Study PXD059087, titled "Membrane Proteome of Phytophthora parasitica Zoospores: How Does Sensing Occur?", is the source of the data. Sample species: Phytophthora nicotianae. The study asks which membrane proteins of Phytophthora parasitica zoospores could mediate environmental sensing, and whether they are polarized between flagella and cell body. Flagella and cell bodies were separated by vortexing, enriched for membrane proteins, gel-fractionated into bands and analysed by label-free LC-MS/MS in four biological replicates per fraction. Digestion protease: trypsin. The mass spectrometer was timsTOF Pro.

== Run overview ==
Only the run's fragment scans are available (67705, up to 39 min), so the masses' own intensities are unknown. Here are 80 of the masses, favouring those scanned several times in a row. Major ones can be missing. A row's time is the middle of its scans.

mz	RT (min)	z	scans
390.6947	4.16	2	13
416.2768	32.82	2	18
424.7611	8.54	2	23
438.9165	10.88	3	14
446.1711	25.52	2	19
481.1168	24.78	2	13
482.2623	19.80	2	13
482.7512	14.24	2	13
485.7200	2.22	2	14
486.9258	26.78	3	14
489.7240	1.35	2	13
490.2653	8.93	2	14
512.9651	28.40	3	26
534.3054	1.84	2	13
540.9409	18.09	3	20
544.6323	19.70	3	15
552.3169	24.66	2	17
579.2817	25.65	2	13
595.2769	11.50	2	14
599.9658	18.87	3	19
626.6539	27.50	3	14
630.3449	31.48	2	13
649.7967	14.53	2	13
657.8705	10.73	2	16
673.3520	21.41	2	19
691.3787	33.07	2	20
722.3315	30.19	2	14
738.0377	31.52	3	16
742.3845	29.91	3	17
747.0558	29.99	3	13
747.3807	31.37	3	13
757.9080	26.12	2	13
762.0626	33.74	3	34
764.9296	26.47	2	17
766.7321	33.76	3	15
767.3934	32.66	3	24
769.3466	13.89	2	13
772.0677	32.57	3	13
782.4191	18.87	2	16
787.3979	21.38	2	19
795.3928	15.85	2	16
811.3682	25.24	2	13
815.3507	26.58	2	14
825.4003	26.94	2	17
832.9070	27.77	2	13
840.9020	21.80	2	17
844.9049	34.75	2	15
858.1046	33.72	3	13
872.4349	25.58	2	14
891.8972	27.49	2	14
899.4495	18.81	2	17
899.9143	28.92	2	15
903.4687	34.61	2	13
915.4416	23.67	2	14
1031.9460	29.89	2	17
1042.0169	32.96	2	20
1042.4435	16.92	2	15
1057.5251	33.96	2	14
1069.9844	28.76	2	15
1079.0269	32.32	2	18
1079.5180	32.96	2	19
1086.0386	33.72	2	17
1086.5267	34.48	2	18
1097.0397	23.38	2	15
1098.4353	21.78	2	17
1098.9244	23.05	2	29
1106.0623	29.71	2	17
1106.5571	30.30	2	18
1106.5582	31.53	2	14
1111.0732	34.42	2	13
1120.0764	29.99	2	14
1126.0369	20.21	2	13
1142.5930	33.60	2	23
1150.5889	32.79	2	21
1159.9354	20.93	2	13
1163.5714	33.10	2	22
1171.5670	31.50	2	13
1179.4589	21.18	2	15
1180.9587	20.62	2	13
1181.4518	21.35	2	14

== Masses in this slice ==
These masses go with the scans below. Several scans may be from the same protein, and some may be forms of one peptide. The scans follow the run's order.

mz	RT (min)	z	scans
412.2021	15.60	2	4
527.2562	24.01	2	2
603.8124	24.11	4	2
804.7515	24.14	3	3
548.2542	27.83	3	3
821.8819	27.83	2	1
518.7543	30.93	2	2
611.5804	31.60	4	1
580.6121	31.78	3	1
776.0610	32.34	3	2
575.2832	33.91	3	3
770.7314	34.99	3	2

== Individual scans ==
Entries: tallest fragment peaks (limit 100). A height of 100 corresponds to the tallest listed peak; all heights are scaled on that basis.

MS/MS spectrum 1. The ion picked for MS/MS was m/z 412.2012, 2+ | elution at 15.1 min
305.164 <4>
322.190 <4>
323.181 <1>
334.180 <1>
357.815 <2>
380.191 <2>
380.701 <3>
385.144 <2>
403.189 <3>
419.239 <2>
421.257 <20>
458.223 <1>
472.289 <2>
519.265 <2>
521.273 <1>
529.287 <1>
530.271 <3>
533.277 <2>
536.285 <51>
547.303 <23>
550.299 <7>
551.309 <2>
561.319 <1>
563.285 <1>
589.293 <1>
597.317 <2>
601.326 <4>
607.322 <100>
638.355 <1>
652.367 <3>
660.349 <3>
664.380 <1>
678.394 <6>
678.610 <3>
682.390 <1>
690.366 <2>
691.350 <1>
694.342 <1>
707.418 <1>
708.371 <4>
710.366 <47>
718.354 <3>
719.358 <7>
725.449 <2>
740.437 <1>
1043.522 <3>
Fragment matches: 322.190 y2 +FR | 421.257 y3 +V | 536.285 y4 +D | 607.322 y5 +A | 708.371 y6 +T | 305.164 y2-NH3 | 690.366 y6-H2O | 691.350 y6-NH3
Proposed peptides: {"DTADVFR": "near certain, 99%"}

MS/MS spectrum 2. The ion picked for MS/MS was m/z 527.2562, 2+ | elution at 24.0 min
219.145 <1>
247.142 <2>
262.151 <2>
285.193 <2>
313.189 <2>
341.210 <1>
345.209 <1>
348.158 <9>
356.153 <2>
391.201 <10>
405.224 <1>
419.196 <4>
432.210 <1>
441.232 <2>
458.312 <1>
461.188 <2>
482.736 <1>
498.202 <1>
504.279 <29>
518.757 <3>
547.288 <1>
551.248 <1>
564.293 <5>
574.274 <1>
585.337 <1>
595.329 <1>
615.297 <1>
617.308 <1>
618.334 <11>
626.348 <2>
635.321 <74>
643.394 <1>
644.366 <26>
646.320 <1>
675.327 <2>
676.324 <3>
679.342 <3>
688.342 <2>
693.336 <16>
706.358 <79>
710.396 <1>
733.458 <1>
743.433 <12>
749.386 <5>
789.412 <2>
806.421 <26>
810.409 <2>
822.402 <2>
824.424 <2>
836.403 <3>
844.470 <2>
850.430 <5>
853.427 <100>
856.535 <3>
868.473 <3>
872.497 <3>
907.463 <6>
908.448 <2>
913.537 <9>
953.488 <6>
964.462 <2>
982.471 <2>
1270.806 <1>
Fragment matches: 262.151 y2 +SR | 391.201 y3 +E | 504.279 y4 +L | 635.321 y5 +M | 706.358 y6 +A | 853.427 y7 +F | 982.471 y8 +E | 348.158 b3 +AEF | 419.196 b4 +A | 617.308 y5-H2O | 688.342 y6-H2O | 836.403 y7-NH3 | 964.462 y8-H2O | 482.736 y8-H2O^2
Proposed peptides: {"AEFAMLESR": "near certain, 99%"}

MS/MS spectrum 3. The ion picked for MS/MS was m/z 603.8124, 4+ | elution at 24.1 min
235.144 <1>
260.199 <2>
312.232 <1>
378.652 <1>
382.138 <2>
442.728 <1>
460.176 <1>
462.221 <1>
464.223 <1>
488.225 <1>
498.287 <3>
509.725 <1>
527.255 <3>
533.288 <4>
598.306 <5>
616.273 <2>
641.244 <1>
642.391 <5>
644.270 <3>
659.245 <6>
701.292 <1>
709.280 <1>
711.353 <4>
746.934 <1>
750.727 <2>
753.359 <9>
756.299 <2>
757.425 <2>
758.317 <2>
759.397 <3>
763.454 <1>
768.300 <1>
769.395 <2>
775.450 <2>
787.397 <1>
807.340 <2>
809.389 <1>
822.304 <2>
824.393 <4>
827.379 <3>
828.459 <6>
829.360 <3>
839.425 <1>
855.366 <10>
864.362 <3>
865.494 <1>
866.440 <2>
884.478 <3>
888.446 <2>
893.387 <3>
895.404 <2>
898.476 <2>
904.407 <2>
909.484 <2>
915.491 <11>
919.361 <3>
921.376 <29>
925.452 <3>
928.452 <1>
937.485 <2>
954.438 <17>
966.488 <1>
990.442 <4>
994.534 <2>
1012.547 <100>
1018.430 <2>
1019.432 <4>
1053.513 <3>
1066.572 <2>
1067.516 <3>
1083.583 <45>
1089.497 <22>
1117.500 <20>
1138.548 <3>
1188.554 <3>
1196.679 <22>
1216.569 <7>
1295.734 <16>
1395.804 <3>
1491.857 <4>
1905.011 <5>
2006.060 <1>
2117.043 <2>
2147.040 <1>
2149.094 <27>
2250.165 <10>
Fragment matches: 260.199 y2 +IK | 642.391 y5 +RPE | 757.425 y6 +D | 828.459 y7 +A | 915.491 y8 +S | 1012.547 y9 +P | 1083.583 y10 +A | 1196.679 y11 +L | 1295.734 y12 +V | 1491.857 y14 +PV | 644.270 b5 | 807.340 b6 +Y | 864.362 b7 +G | 921.376 b8 +G | 1018.430 b9 +P | 509.725 b9^2 | 1117.500 b10 +V | 1216.569 b11 +V | 898.476 y8-NH3 | 994.534 y9-H2O | 1066.572 y10-NH3 | 533.288 y10-H2O^2 | 235.144 a2 | 616.273 a5 | 893.387 a8 | 990.442 a9 | 312.232 internal VVL | 382.138 internal DEH
Proposed peptides: {"YVDEHYGGPVVLAPSADRPEIK": "near certain, 99%"}

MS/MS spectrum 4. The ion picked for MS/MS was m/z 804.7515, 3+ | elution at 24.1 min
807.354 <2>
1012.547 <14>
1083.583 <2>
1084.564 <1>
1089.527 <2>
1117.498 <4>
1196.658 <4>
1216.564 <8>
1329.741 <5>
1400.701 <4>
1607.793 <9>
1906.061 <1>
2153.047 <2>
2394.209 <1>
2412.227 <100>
The same neutral mass as scan 3, at another charge and at about the same time. The peaks in common include scan 3's b10, b11, y9, y10 and y11.
Fragment matches: 1012.547 y9 | 1083.583 y10 +A | 1196.658 y11 +L | 1117.498 b10 | 1216.564 b11 +V | 1400.701 b13 +LA | 2153.047 b20 | 2412.227 precursor
Proposed peptides: {"YVDEHYGGPVVLAPSADRPEIK": "toss-up, 60%"}

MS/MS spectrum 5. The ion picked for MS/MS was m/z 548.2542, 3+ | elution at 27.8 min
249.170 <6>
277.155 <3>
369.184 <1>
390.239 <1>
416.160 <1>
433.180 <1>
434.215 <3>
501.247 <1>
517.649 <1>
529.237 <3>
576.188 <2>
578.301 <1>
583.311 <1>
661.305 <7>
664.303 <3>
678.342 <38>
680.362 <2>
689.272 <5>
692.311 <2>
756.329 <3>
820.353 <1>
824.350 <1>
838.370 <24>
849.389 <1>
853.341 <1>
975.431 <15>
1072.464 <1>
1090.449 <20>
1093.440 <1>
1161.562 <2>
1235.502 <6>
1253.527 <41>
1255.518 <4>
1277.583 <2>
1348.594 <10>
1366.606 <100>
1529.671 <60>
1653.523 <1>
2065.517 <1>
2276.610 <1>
Fragment matches: 434.215 y3 +C[Carbamidomethyl]VR | 678.342 y5 +PF | 838.370 y6 +C[Carbamidomethyl] | 975.431 y7 +H | 1090.449 y8 +D | 1253.527 y9 +Y | 1366.606 y10 +I | 1529.671 y11 +Y | 277.155 b2 +LY | 390.239 b3 +I | 1235.502 y9-H2O | 1348.594 y10-H2O | 756.329 y11-H2O^2 | 416.160 internal YDH | 576.188 internal YDHC[Carbamidomethyl]
Proposed peptides: {"LYIYDHC[Carbamidomethyl]PFC[Carbamidomethyl]VR": "near certain, 99%"}

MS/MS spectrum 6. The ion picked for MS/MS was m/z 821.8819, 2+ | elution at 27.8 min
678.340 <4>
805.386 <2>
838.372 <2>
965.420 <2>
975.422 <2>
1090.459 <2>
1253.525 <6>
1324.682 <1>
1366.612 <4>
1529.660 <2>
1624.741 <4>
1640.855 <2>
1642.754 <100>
The same neutral mass as scan 5, in a different charge state and at about the same time. Recurring here: scan 5's y5, y6, y7, y8, y9, y10 and y11.
Fragment matches: 678.340 y5 | 838.372 y6 +C[Carbamidomethyl] | 975.422 y7 +H | 1090.459 y8 +D | 1253.525 y9 +Y | 1366.612 y10 +I | 1529.660 y11 +Y | 805.386 b6 | 965.420 b7 +C[Carbamidomethyl] | 1642.754 precursor
Proposed peptides: {"LYIYDHC[Carbamidomethyl]PFC[Carbamidomethyl]VR": "near certain, 99%"}

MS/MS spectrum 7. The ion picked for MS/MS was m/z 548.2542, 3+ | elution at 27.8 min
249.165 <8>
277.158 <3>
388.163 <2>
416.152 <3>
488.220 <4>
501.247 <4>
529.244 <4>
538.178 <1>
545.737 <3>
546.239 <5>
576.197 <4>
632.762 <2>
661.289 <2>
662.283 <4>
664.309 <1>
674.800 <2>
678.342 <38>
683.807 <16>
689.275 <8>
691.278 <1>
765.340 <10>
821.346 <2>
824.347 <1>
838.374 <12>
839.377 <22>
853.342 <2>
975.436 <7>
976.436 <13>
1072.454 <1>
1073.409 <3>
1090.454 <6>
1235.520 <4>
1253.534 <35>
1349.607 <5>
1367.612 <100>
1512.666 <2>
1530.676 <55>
Same precursor as scan 5 and at about the same time. Shared peaks include scan 5's b2, y5, y6, y7, y8 and y9.
Fragment matches: 678.342 y5 | 838.374 y6 +C[Carbamidomethyl] | 975.436 y7 +H | 488.220 y7^2 | 1090.454 y8 +D | 545.737 y8^2 | 1253.534 y9 +Y | 683.807 y10^2 +I | 765.340 y11^2 +Y | 277.158 b2 +LY | 821.346 y6-NH3 | 1072.454 y8-H2O | 1235.520 y9-H2O | 674.800 y10-H2O^2 | 1512.666 y11-NH3 | 529.244 internal IYDH
Proposed peptides: {"LYIYDHC[Carbamidomethyl]PFC[Carbamidomethyl]VR": "near certain, 99%"}

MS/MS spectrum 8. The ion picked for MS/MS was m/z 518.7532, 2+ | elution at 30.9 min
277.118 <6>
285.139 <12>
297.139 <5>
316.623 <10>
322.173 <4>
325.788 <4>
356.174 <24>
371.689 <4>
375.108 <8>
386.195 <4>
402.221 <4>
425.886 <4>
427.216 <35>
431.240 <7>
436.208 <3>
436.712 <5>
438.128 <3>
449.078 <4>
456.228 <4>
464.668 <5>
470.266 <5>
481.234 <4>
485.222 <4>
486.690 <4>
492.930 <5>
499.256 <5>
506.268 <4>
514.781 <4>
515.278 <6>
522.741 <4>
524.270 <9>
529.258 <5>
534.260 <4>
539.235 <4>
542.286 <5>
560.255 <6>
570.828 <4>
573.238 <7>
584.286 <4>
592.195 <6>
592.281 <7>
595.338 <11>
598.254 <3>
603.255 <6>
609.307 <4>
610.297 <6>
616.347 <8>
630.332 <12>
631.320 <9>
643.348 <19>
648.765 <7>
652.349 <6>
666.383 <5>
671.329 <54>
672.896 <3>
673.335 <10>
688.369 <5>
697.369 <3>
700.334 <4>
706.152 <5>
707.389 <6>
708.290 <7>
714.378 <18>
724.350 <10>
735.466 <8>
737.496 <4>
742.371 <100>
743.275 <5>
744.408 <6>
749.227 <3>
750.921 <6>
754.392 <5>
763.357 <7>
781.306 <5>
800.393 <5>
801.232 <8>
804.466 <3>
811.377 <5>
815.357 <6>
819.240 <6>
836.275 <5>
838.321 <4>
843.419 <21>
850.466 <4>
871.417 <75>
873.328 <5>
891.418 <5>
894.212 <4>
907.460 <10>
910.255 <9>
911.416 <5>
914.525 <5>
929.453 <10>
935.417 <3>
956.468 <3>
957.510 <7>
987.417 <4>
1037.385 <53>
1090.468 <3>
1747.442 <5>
Fragment matches: 610.297 y5 | 285.139 b2 +FH | 356.174 b3 +A | 427.216 b4 +A | 524.270 b5 +P | 671.329 b6 +F | 742.371 b7 +A | 371.689 b7^2 | 871.417 b8 +E | 436.208 b8^2 | 277.118 y2-H2O | 592.281 y5-H2O | 724.350 b7-H2O | 714.378 a7 | 843.419 a8
Proposed peptides: {"FHAAPFAEF": "near certain, 99%"}

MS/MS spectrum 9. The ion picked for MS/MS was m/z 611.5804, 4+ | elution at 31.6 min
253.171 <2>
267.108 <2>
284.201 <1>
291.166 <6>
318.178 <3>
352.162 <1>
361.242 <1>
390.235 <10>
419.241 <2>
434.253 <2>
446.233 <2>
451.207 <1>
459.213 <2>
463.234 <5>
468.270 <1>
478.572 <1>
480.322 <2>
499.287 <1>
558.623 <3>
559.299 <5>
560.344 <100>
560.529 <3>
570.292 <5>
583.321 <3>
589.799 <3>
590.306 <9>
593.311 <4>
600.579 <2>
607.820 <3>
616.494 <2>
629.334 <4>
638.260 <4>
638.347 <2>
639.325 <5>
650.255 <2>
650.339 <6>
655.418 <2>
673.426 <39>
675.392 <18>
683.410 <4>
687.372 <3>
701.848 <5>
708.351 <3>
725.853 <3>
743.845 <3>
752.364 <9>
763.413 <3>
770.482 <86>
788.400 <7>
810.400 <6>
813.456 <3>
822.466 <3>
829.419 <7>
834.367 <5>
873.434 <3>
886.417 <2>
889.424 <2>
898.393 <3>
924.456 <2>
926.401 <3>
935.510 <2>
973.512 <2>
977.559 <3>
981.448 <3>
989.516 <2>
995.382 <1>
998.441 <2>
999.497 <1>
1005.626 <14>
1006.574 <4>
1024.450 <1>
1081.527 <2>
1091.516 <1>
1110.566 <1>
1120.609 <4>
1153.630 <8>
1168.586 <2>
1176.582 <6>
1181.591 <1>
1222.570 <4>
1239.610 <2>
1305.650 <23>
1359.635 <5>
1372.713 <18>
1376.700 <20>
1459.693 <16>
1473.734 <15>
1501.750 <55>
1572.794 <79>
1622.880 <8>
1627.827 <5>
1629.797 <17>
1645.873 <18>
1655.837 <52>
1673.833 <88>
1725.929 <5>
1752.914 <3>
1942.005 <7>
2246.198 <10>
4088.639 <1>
Fragment matches: 291.166 y3 +GSK | 390.235 y4 +V | 560.344 y6 +GL | 673.426 y7 +I | 770.482 y8 +P | 590.306 y17^3 | 463.234 b4 | 675.392 b6 +LV | 822.466 b7 +F | 468.270 b8^2 +L | 1006.574 b9 +A | 1120.609 b10 +N | 629.334 b11^2 +H | 1372.713 b12 +D | 1501.750 b13 +E | 1572.794 b14 +A | 1673.833 b15 +T | 558.623 b15^3 | 655.418 y7-H2O | 1655.837 b15-H2O | 267.108 internal HE | 480.322 internal PIGLV
Proposed peptides: {"VPHELVFLANHDEATPIGLVGSK": "near certain, 99%"}

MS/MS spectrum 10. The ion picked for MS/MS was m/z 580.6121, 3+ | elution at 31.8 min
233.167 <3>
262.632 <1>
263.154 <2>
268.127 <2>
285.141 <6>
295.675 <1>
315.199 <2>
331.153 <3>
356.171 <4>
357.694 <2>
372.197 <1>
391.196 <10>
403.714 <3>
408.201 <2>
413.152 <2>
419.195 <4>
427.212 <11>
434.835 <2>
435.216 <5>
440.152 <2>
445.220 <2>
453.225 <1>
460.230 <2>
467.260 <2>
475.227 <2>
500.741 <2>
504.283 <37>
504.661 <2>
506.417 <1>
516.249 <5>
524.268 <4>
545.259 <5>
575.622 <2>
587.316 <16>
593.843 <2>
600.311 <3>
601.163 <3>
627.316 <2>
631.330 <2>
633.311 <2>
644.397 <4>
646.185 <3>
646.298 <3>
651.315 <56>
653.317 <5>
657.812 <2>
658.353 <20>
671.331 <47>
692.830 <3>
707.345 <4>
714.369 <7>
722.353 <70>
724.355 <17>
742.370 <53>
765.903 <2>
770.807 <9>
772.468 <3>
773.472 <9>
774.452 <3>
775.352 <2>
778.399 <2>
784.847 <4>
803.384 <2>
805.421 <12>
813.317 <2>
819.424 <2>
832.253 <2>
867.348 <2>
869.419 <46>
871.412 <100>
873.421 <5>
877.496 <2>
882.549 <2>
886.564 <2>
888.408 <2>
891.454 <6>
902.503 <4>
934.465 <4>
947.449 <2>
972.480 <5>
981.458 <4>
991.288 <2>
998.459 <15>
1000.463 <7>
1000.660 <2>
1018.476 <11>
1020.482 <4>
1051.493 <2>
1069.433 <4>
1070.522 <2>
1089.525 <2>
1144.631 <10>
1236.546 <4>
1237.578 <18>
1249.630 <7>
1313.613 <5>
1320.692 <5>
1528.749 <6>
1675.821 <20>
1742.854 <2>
Against scan 8, this peptide measures about 703.32 Da heavier. The peaks in common include scan 8's b3, b4, b5, b6, b7 and b8. Moved by the same mass: that scan's y5 to 1313.613 (y11 here).
Fragment matches: 391.196 y3 +ESR | 504.283 y4 +L | 651.315 y5 +M[Oxidation] | 722.353 y6 +A | 869.419 y7 +F | 435.216 y7^2 | 998.459 y8 +E | 1313.613 y11 +PFA | 692.830 y12^2 +A | 356.171 b3 +FHA | 427.212 b4 +A | 524.268 b5 +P | 262.632 b5^2 | 671.331 b6 +F | 742.370 b7 +A | 871.412 b8 +E | 1018.476 b9 +F | 1089.525 b10 +A | 545.259 b10^2 | 1236.546 b11 +M[Oxidation] | 587.316 y5-CH4SO | 633.311 y5-H2O | 658.353 y6-CH4SO | 805.421 y7-CH4SO | 934.465 y8-CH4SO | 1051.493 y9-H2O | 1249.630 y11-CH4SO | 1528.749 y14-CH4SO | 653.317 b6-H2O | 724.355 b7-H2O | 1000.463 b9-H2O | 500.741 b9-H2O^2 | 714.369 a7 | 419.195 internal AEFA
Proposed peptides: {"FHAAPFAEFAM[Oxidation]LESR": "near certain, 99%"}

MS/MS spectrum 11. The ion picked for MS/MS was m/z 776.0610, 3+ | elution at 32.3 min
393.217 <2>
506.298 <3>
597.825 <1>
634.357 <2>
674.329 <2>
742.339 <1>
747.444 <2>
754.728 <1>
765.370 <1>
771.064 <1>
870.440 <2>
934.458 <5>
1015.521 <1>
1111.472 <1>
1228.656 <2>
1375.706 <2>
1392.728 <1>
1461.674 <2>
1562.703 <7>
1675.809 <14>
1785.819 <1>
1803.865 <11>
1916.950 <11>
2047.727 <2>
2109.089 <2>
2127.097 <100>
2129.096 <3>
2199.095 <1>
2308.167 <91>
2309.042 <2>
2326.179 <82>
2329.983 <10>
Fragment matches: 934.458 y8 | 1461.674 y13 | 1675.809 y15 +LT | 1803.865 y16 +Q | 1916.950 y17 +L | 1015.521 y18^2 +I | 2127.097 y19 +P | 1392.728 b13 | 2109.089 y19-H2O | 393.217 b4-NH3 | 506.298 b5-NH3 | 634.357 b6-NH3 | 747.444 b7-NH3 | 1375.706 b13-NH3 | 754.728 precursor-CH4SO^3 | 2326.179 precursor
Proposed peptides: {"QAPILQLTDGHAFPESM[Oxidation]DIVK": "very likely, 90%"}

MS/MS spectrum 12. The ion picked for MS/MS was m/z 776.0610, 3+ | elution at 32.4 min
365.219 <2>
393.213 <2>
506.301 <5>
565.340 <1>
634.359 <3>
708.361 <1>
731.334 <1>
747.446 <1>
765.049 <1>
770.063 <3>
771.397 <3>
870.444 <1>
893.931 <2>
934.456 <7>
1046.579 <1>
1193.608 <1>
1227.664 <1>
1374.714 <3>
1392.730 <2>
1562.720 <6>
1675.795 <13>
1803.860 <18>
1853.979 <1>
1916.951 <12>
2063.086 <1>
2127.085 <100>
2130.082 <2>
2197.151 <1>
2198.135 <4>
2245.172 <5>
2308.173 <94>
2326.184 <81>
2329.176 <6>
The same precursor as scan 11 and at about the same time. Shared peaks include scan 11's b13, y8, y15, y16, y17 and y19.
Fragment matches: 708.361 y6 | 934.456 y8 +PE | 731.334 y13^2 | 1562.720 y14 +T | 1675.795 y15 +L | 1803.860 y16 +Q | 1916.951 y17 +L | 2127.085 y19 +PI | 2198.135 y20 +A | 1392.730 b13 | 2063.086 y19-CH4SO | 393.213 b4-NH3 | 506.301 b5-NH3 | 634.359 b6-NH3 | 747.446 b7-NH3 | 1374.714 b13-H2O | 770.063 precursor-H2O^3 | 2326.184 precursor
Proposed peptides: {"QAPILQLTDGHAFPESM[Oxidation]DIVK": "very likely, 90%"}

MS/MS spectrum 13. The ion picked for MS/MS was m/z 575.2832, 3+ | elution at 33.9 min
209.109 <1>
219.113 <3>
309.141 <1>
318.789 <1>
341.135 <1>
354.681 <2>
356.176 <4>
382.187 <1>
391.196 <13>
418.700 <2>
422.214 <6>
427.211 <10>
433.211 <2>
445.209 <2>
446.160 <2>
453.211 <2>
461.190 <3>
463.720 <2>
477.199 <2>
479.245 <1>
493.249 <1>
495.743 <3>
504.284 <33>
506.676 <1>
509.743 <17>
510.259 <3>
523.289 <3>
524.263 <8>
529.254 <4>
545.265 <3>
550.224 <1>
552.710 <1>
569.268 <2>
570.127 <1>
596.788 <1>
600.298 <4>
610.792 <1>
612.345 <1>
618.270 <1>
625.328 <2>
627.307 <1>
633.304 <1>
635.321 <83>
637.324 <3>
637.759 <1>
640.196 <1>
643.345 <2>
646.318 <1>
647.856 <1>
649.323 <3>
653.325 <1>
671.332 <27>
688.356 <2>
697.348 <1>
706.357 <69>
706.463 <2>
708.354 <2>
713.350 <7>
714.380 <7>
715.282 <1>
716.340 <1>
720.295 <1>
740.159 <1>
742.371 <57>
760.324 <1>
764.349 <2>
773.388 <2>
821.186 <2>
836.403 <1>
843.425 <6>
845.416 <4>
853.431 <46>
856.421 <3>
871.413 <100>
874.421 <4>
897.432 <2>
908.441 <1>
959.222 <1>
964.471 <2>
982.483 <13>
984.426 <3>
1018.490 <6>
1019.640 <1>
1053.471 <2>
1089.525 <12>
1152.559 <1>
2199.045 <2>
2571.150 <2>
Against scan 10, this peptide measures about 15.99 Da lighter. Recurring here: that scan's b6, b7, b8, b9, b10, b10^2, y3 and y4. Moved by the same mass: scan 10's y5 to 635.321, y6 to 706.357, y7 to 853.431, y8 to 982.483.
Fragment matches: 391.196 y3 +ESR | 504.284 y4 +L | 635.321 y5 +M | 706.357 y6 +A | 853.431 y7 +F | 982.483 y8 +E | 649.323 y11^2 +PFA | 356.176 b3 +FHA | 427.211 b4 +A | 524.263 b5 +P | 671.332 b6 +F | 742.371 b7 +A | 871.413 b8 +E | 1018.490 b9 +F | 509.743 b9^2 | 1089.525 b10 +A | 545.265 b10^2 | 610.792 b11^2 +M | 688.356 y6-H2O | 836.403 y7-NH3 | 418.700 y7-NH3^2 | 964.471 y8-H2O | 653.325 b6-H2O | 714.380 a7 | 843.425 a8 | 569.268 precursor-H2O^3 | 219.113 internal FA | 445.209 internal PFAE
Proposed peptides: {"FHAAPFAEFAMLESR": "near certain, 98%"}

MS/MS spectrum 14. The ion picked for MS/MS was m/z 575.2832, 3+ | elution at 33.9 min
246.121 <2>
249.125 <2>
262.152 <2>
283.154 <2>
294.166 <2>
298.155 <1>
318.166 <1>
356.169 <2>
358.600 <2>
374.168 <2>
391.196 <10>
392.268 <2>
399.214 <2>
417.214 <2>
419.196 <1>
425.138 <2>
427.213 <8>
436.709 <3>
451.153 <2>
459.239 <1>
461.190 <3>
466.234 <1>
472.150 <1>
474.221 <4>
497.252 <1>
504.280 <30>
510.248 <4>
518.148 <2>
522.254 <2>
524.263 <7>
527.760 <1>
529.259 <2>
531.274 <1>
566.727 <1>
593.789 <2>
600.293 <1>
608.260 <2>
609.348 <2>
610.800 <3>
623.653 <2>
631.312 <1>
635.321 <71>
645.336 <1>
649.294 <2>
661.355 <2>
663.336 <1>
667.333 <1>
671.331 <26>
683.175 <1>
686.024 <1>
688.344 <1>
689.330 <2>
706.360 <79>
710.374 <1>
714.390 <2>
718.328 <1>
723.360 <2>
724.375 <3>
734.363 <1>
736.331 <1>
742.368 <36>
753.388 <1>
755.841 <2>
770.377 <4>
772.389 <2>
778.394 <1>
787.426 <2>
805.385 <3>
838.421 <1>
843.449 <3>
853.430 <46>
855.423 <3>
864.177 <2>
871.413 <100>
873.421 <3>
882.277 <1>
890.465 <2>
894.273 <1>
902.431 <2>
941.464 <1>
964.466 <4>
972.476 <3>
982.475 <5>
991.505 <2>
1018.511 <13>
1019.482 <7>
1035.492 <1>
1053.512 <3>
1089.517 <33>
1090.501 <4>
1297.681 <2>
The same precursor as scan 13 and at about the same time. Shared peaks include that scan's b8, b10, y3, y4, y5, y6, y7 and y8.
Fragment matches: 262.152 y2 +SR | 391.196 y3 +E | 504.280 y4 +L | 635.321 y5 +M | 318.166 y5^2 | 706.360 y6 +A | 853.430 y7 +F | 982.475 y8 +E | 1053.512 y9 +A | 356.169 b3 +FHA | 427.213 b4 +A | 524.263 b5 +P | 671.331 b6 +F | 742.368 b7 +A | 871.413 b8 +E | 1089.517 b10 +FA | 667.333 b12^2 +ML | 374.168 y3-NH3 | 688.344 y6-H2O | 689.330 y6-NH3 | 964.466 y8-H2O | 1035.492 y9-H2O | 399.214 a4 | 419.196 internal AEFA
Proposed peptides: {"FHAAPFAEFAMLESR": "near certain, 99%"}

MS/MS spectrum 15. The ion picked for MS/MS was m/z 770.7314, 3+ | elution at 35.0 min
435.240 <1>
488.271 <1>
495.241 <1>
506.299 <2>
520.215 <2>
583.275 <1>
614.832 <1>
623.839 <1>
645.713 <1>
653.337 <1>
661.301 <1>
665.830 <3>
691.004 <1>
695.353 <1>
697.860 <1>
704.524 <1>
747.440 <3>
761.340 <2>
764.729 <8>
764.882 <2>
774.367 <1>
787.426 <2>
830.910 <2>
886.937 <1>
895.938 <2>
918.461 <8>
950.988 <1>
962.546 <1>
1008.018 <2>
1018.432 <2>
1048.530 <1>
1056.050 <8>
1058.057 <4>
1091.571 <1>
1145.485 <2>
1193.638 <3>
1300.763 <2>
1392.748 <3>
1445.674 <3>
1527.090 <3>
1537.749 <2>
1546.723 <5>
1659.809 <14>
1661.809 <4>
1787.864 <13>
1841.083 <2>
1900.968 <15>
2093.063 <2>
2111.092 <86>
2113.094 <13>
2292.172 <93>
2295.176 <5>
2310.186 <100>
Against scan 11, the neutral mass is about 15.99 Da lighter. Recurring here: scan 11's b13. Moved by the same mass: scan 11's y8 to 918.461, y13 to 1445.674, y15 to 1659.809, y16 to 1787.864, y17 to 1900.968.
Fragment matches: 918.461 y8 | 665.830 y12^2 | 1445.674 y13 +D | 1546.723 y14 +T | 1659.809 y15 +L | 1787.864 y16 +Q | 1900.968 y17 +L | 950.988 y17^2 | 2111.092 y19 +PI | 1056.050 y19^2 | 1091.571 y20^2 +A | 1392.748 b13 | 2093.063 y19-H2O | 506.299 b5-NH3 | 747.440 b7-NH3 | 962.546 b9-H2O | 764.729 precursor-H2O^3 | 2310.186 precursor
Proposed peptides: {"QAPILQLTDGHAFPESMDIVK": "very likely, 90%"}

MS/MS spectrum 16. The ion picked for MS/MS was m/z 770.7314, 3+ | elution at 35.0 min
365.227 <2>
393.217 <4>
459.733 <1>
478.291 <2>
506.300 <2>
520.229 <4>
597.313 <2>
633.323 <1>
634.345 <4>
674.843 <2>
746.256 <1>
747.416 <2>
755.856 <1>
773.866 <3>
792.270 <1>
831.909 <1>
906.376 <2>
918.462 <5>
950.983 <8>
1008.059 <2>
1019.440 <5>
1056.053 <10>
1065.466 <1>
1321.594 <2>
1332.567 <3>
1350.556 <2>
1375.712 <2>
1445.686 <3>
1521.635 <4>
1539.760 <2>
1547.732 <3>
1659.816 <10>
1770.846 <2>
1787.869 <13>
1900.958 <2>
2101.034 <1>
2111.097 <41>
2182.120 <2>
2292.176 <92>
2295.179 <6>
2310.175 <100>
Same precursor as scan 15 and at about the same time. The peaks in common include that scan's y8, y13, y15, y16, y17, y17^2, y19 and y19^2.
Fragment matches: 918.462 y8 | 459.733 y8^2 | 1445.686 y13 | 773.866 y14^2 +T | 1659.816 y15 +L | 1787.869 y16 +Q | 1900.958 y17 +L | 950.983 y17^2 | 2111.097 y19 +PI | 1056.053 y19^2 | 2182.120 y20 +A | 1770.846 y16-NH3 | 393.217 b4-NH3 | 506.300 b5-NH3 | 1375.712 b13-NH3
Proposed peptides: {"QAPILQLTDGHAFPESMDIVK": "very likely, 90%"}

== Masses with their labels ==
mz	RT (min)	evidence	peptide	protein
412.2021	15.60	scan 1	DTADVFR	Glutaredoxin-2 (A0A0W8CD29)
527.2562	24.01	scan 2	AEFAMLESR	Glutaredoxin-2 (A0A0W8CD29)
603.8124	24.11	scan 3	YVDEHYGGPVVLAPSADRPEIK	Glutaredoxin-2 (A0A0W8CD29)
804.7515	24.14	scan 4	YVDEHYGGPVVLAPSADRPEIK (uncertain)	Glutaredoxin-2 (A0A0W8CD29), if the peptide is right
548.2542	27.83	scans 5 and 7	LYIYDHC[Carbamidomethyl]PFC[Carbamidomethyl]VR	Glutaredoxin-2 (A0A0W8CD29)
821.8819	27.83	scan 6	LYIYDHC[Carbamidomethyl]PFC[Carbamidomethyl]VR	Glutaredoxin-2 (A0A0W8CD29)
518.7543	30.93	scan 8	FHAAPFAEF	Glutaredoxin-2 (A0A0W8CD29)
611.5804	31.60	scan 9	VPHELVFLANHDEATPIGLVGSK	Glutaredoxin-2 (A0A0W8CD29)
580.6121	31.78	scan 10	FHAAPFAEFAM[Oxidation]LESR	Glutaredoxin-2 (A0A0W8CD29)
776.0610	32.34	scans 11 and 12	QAPILQLTDGHAFPESM[Oxidation]DIVK	Glutaredoxin-2 (A0A0W8CD29)
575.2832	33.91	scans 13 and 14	FHAAPFAEFAMLESR	Glutaredoxin-2 (A0A0W8CD29)
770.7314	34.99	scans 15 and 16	QAPILQLTDGHAFPESMDIVK	Glutaredoxin-2 (A0A0W8CD29)

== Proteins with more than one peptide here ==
- Scans 1, 2, 3, 5, 6, 7, 8, 9, 10, 11, 12, 13, 14, 15 and 16: 8 peptides of Glutaredoxin-2 (AM587_10005446, A0A0W8CD29). These scans cover residues 38-49, 59-124, 129-135 and 142-156 of its 253 residues. Scan 4 may belong here too.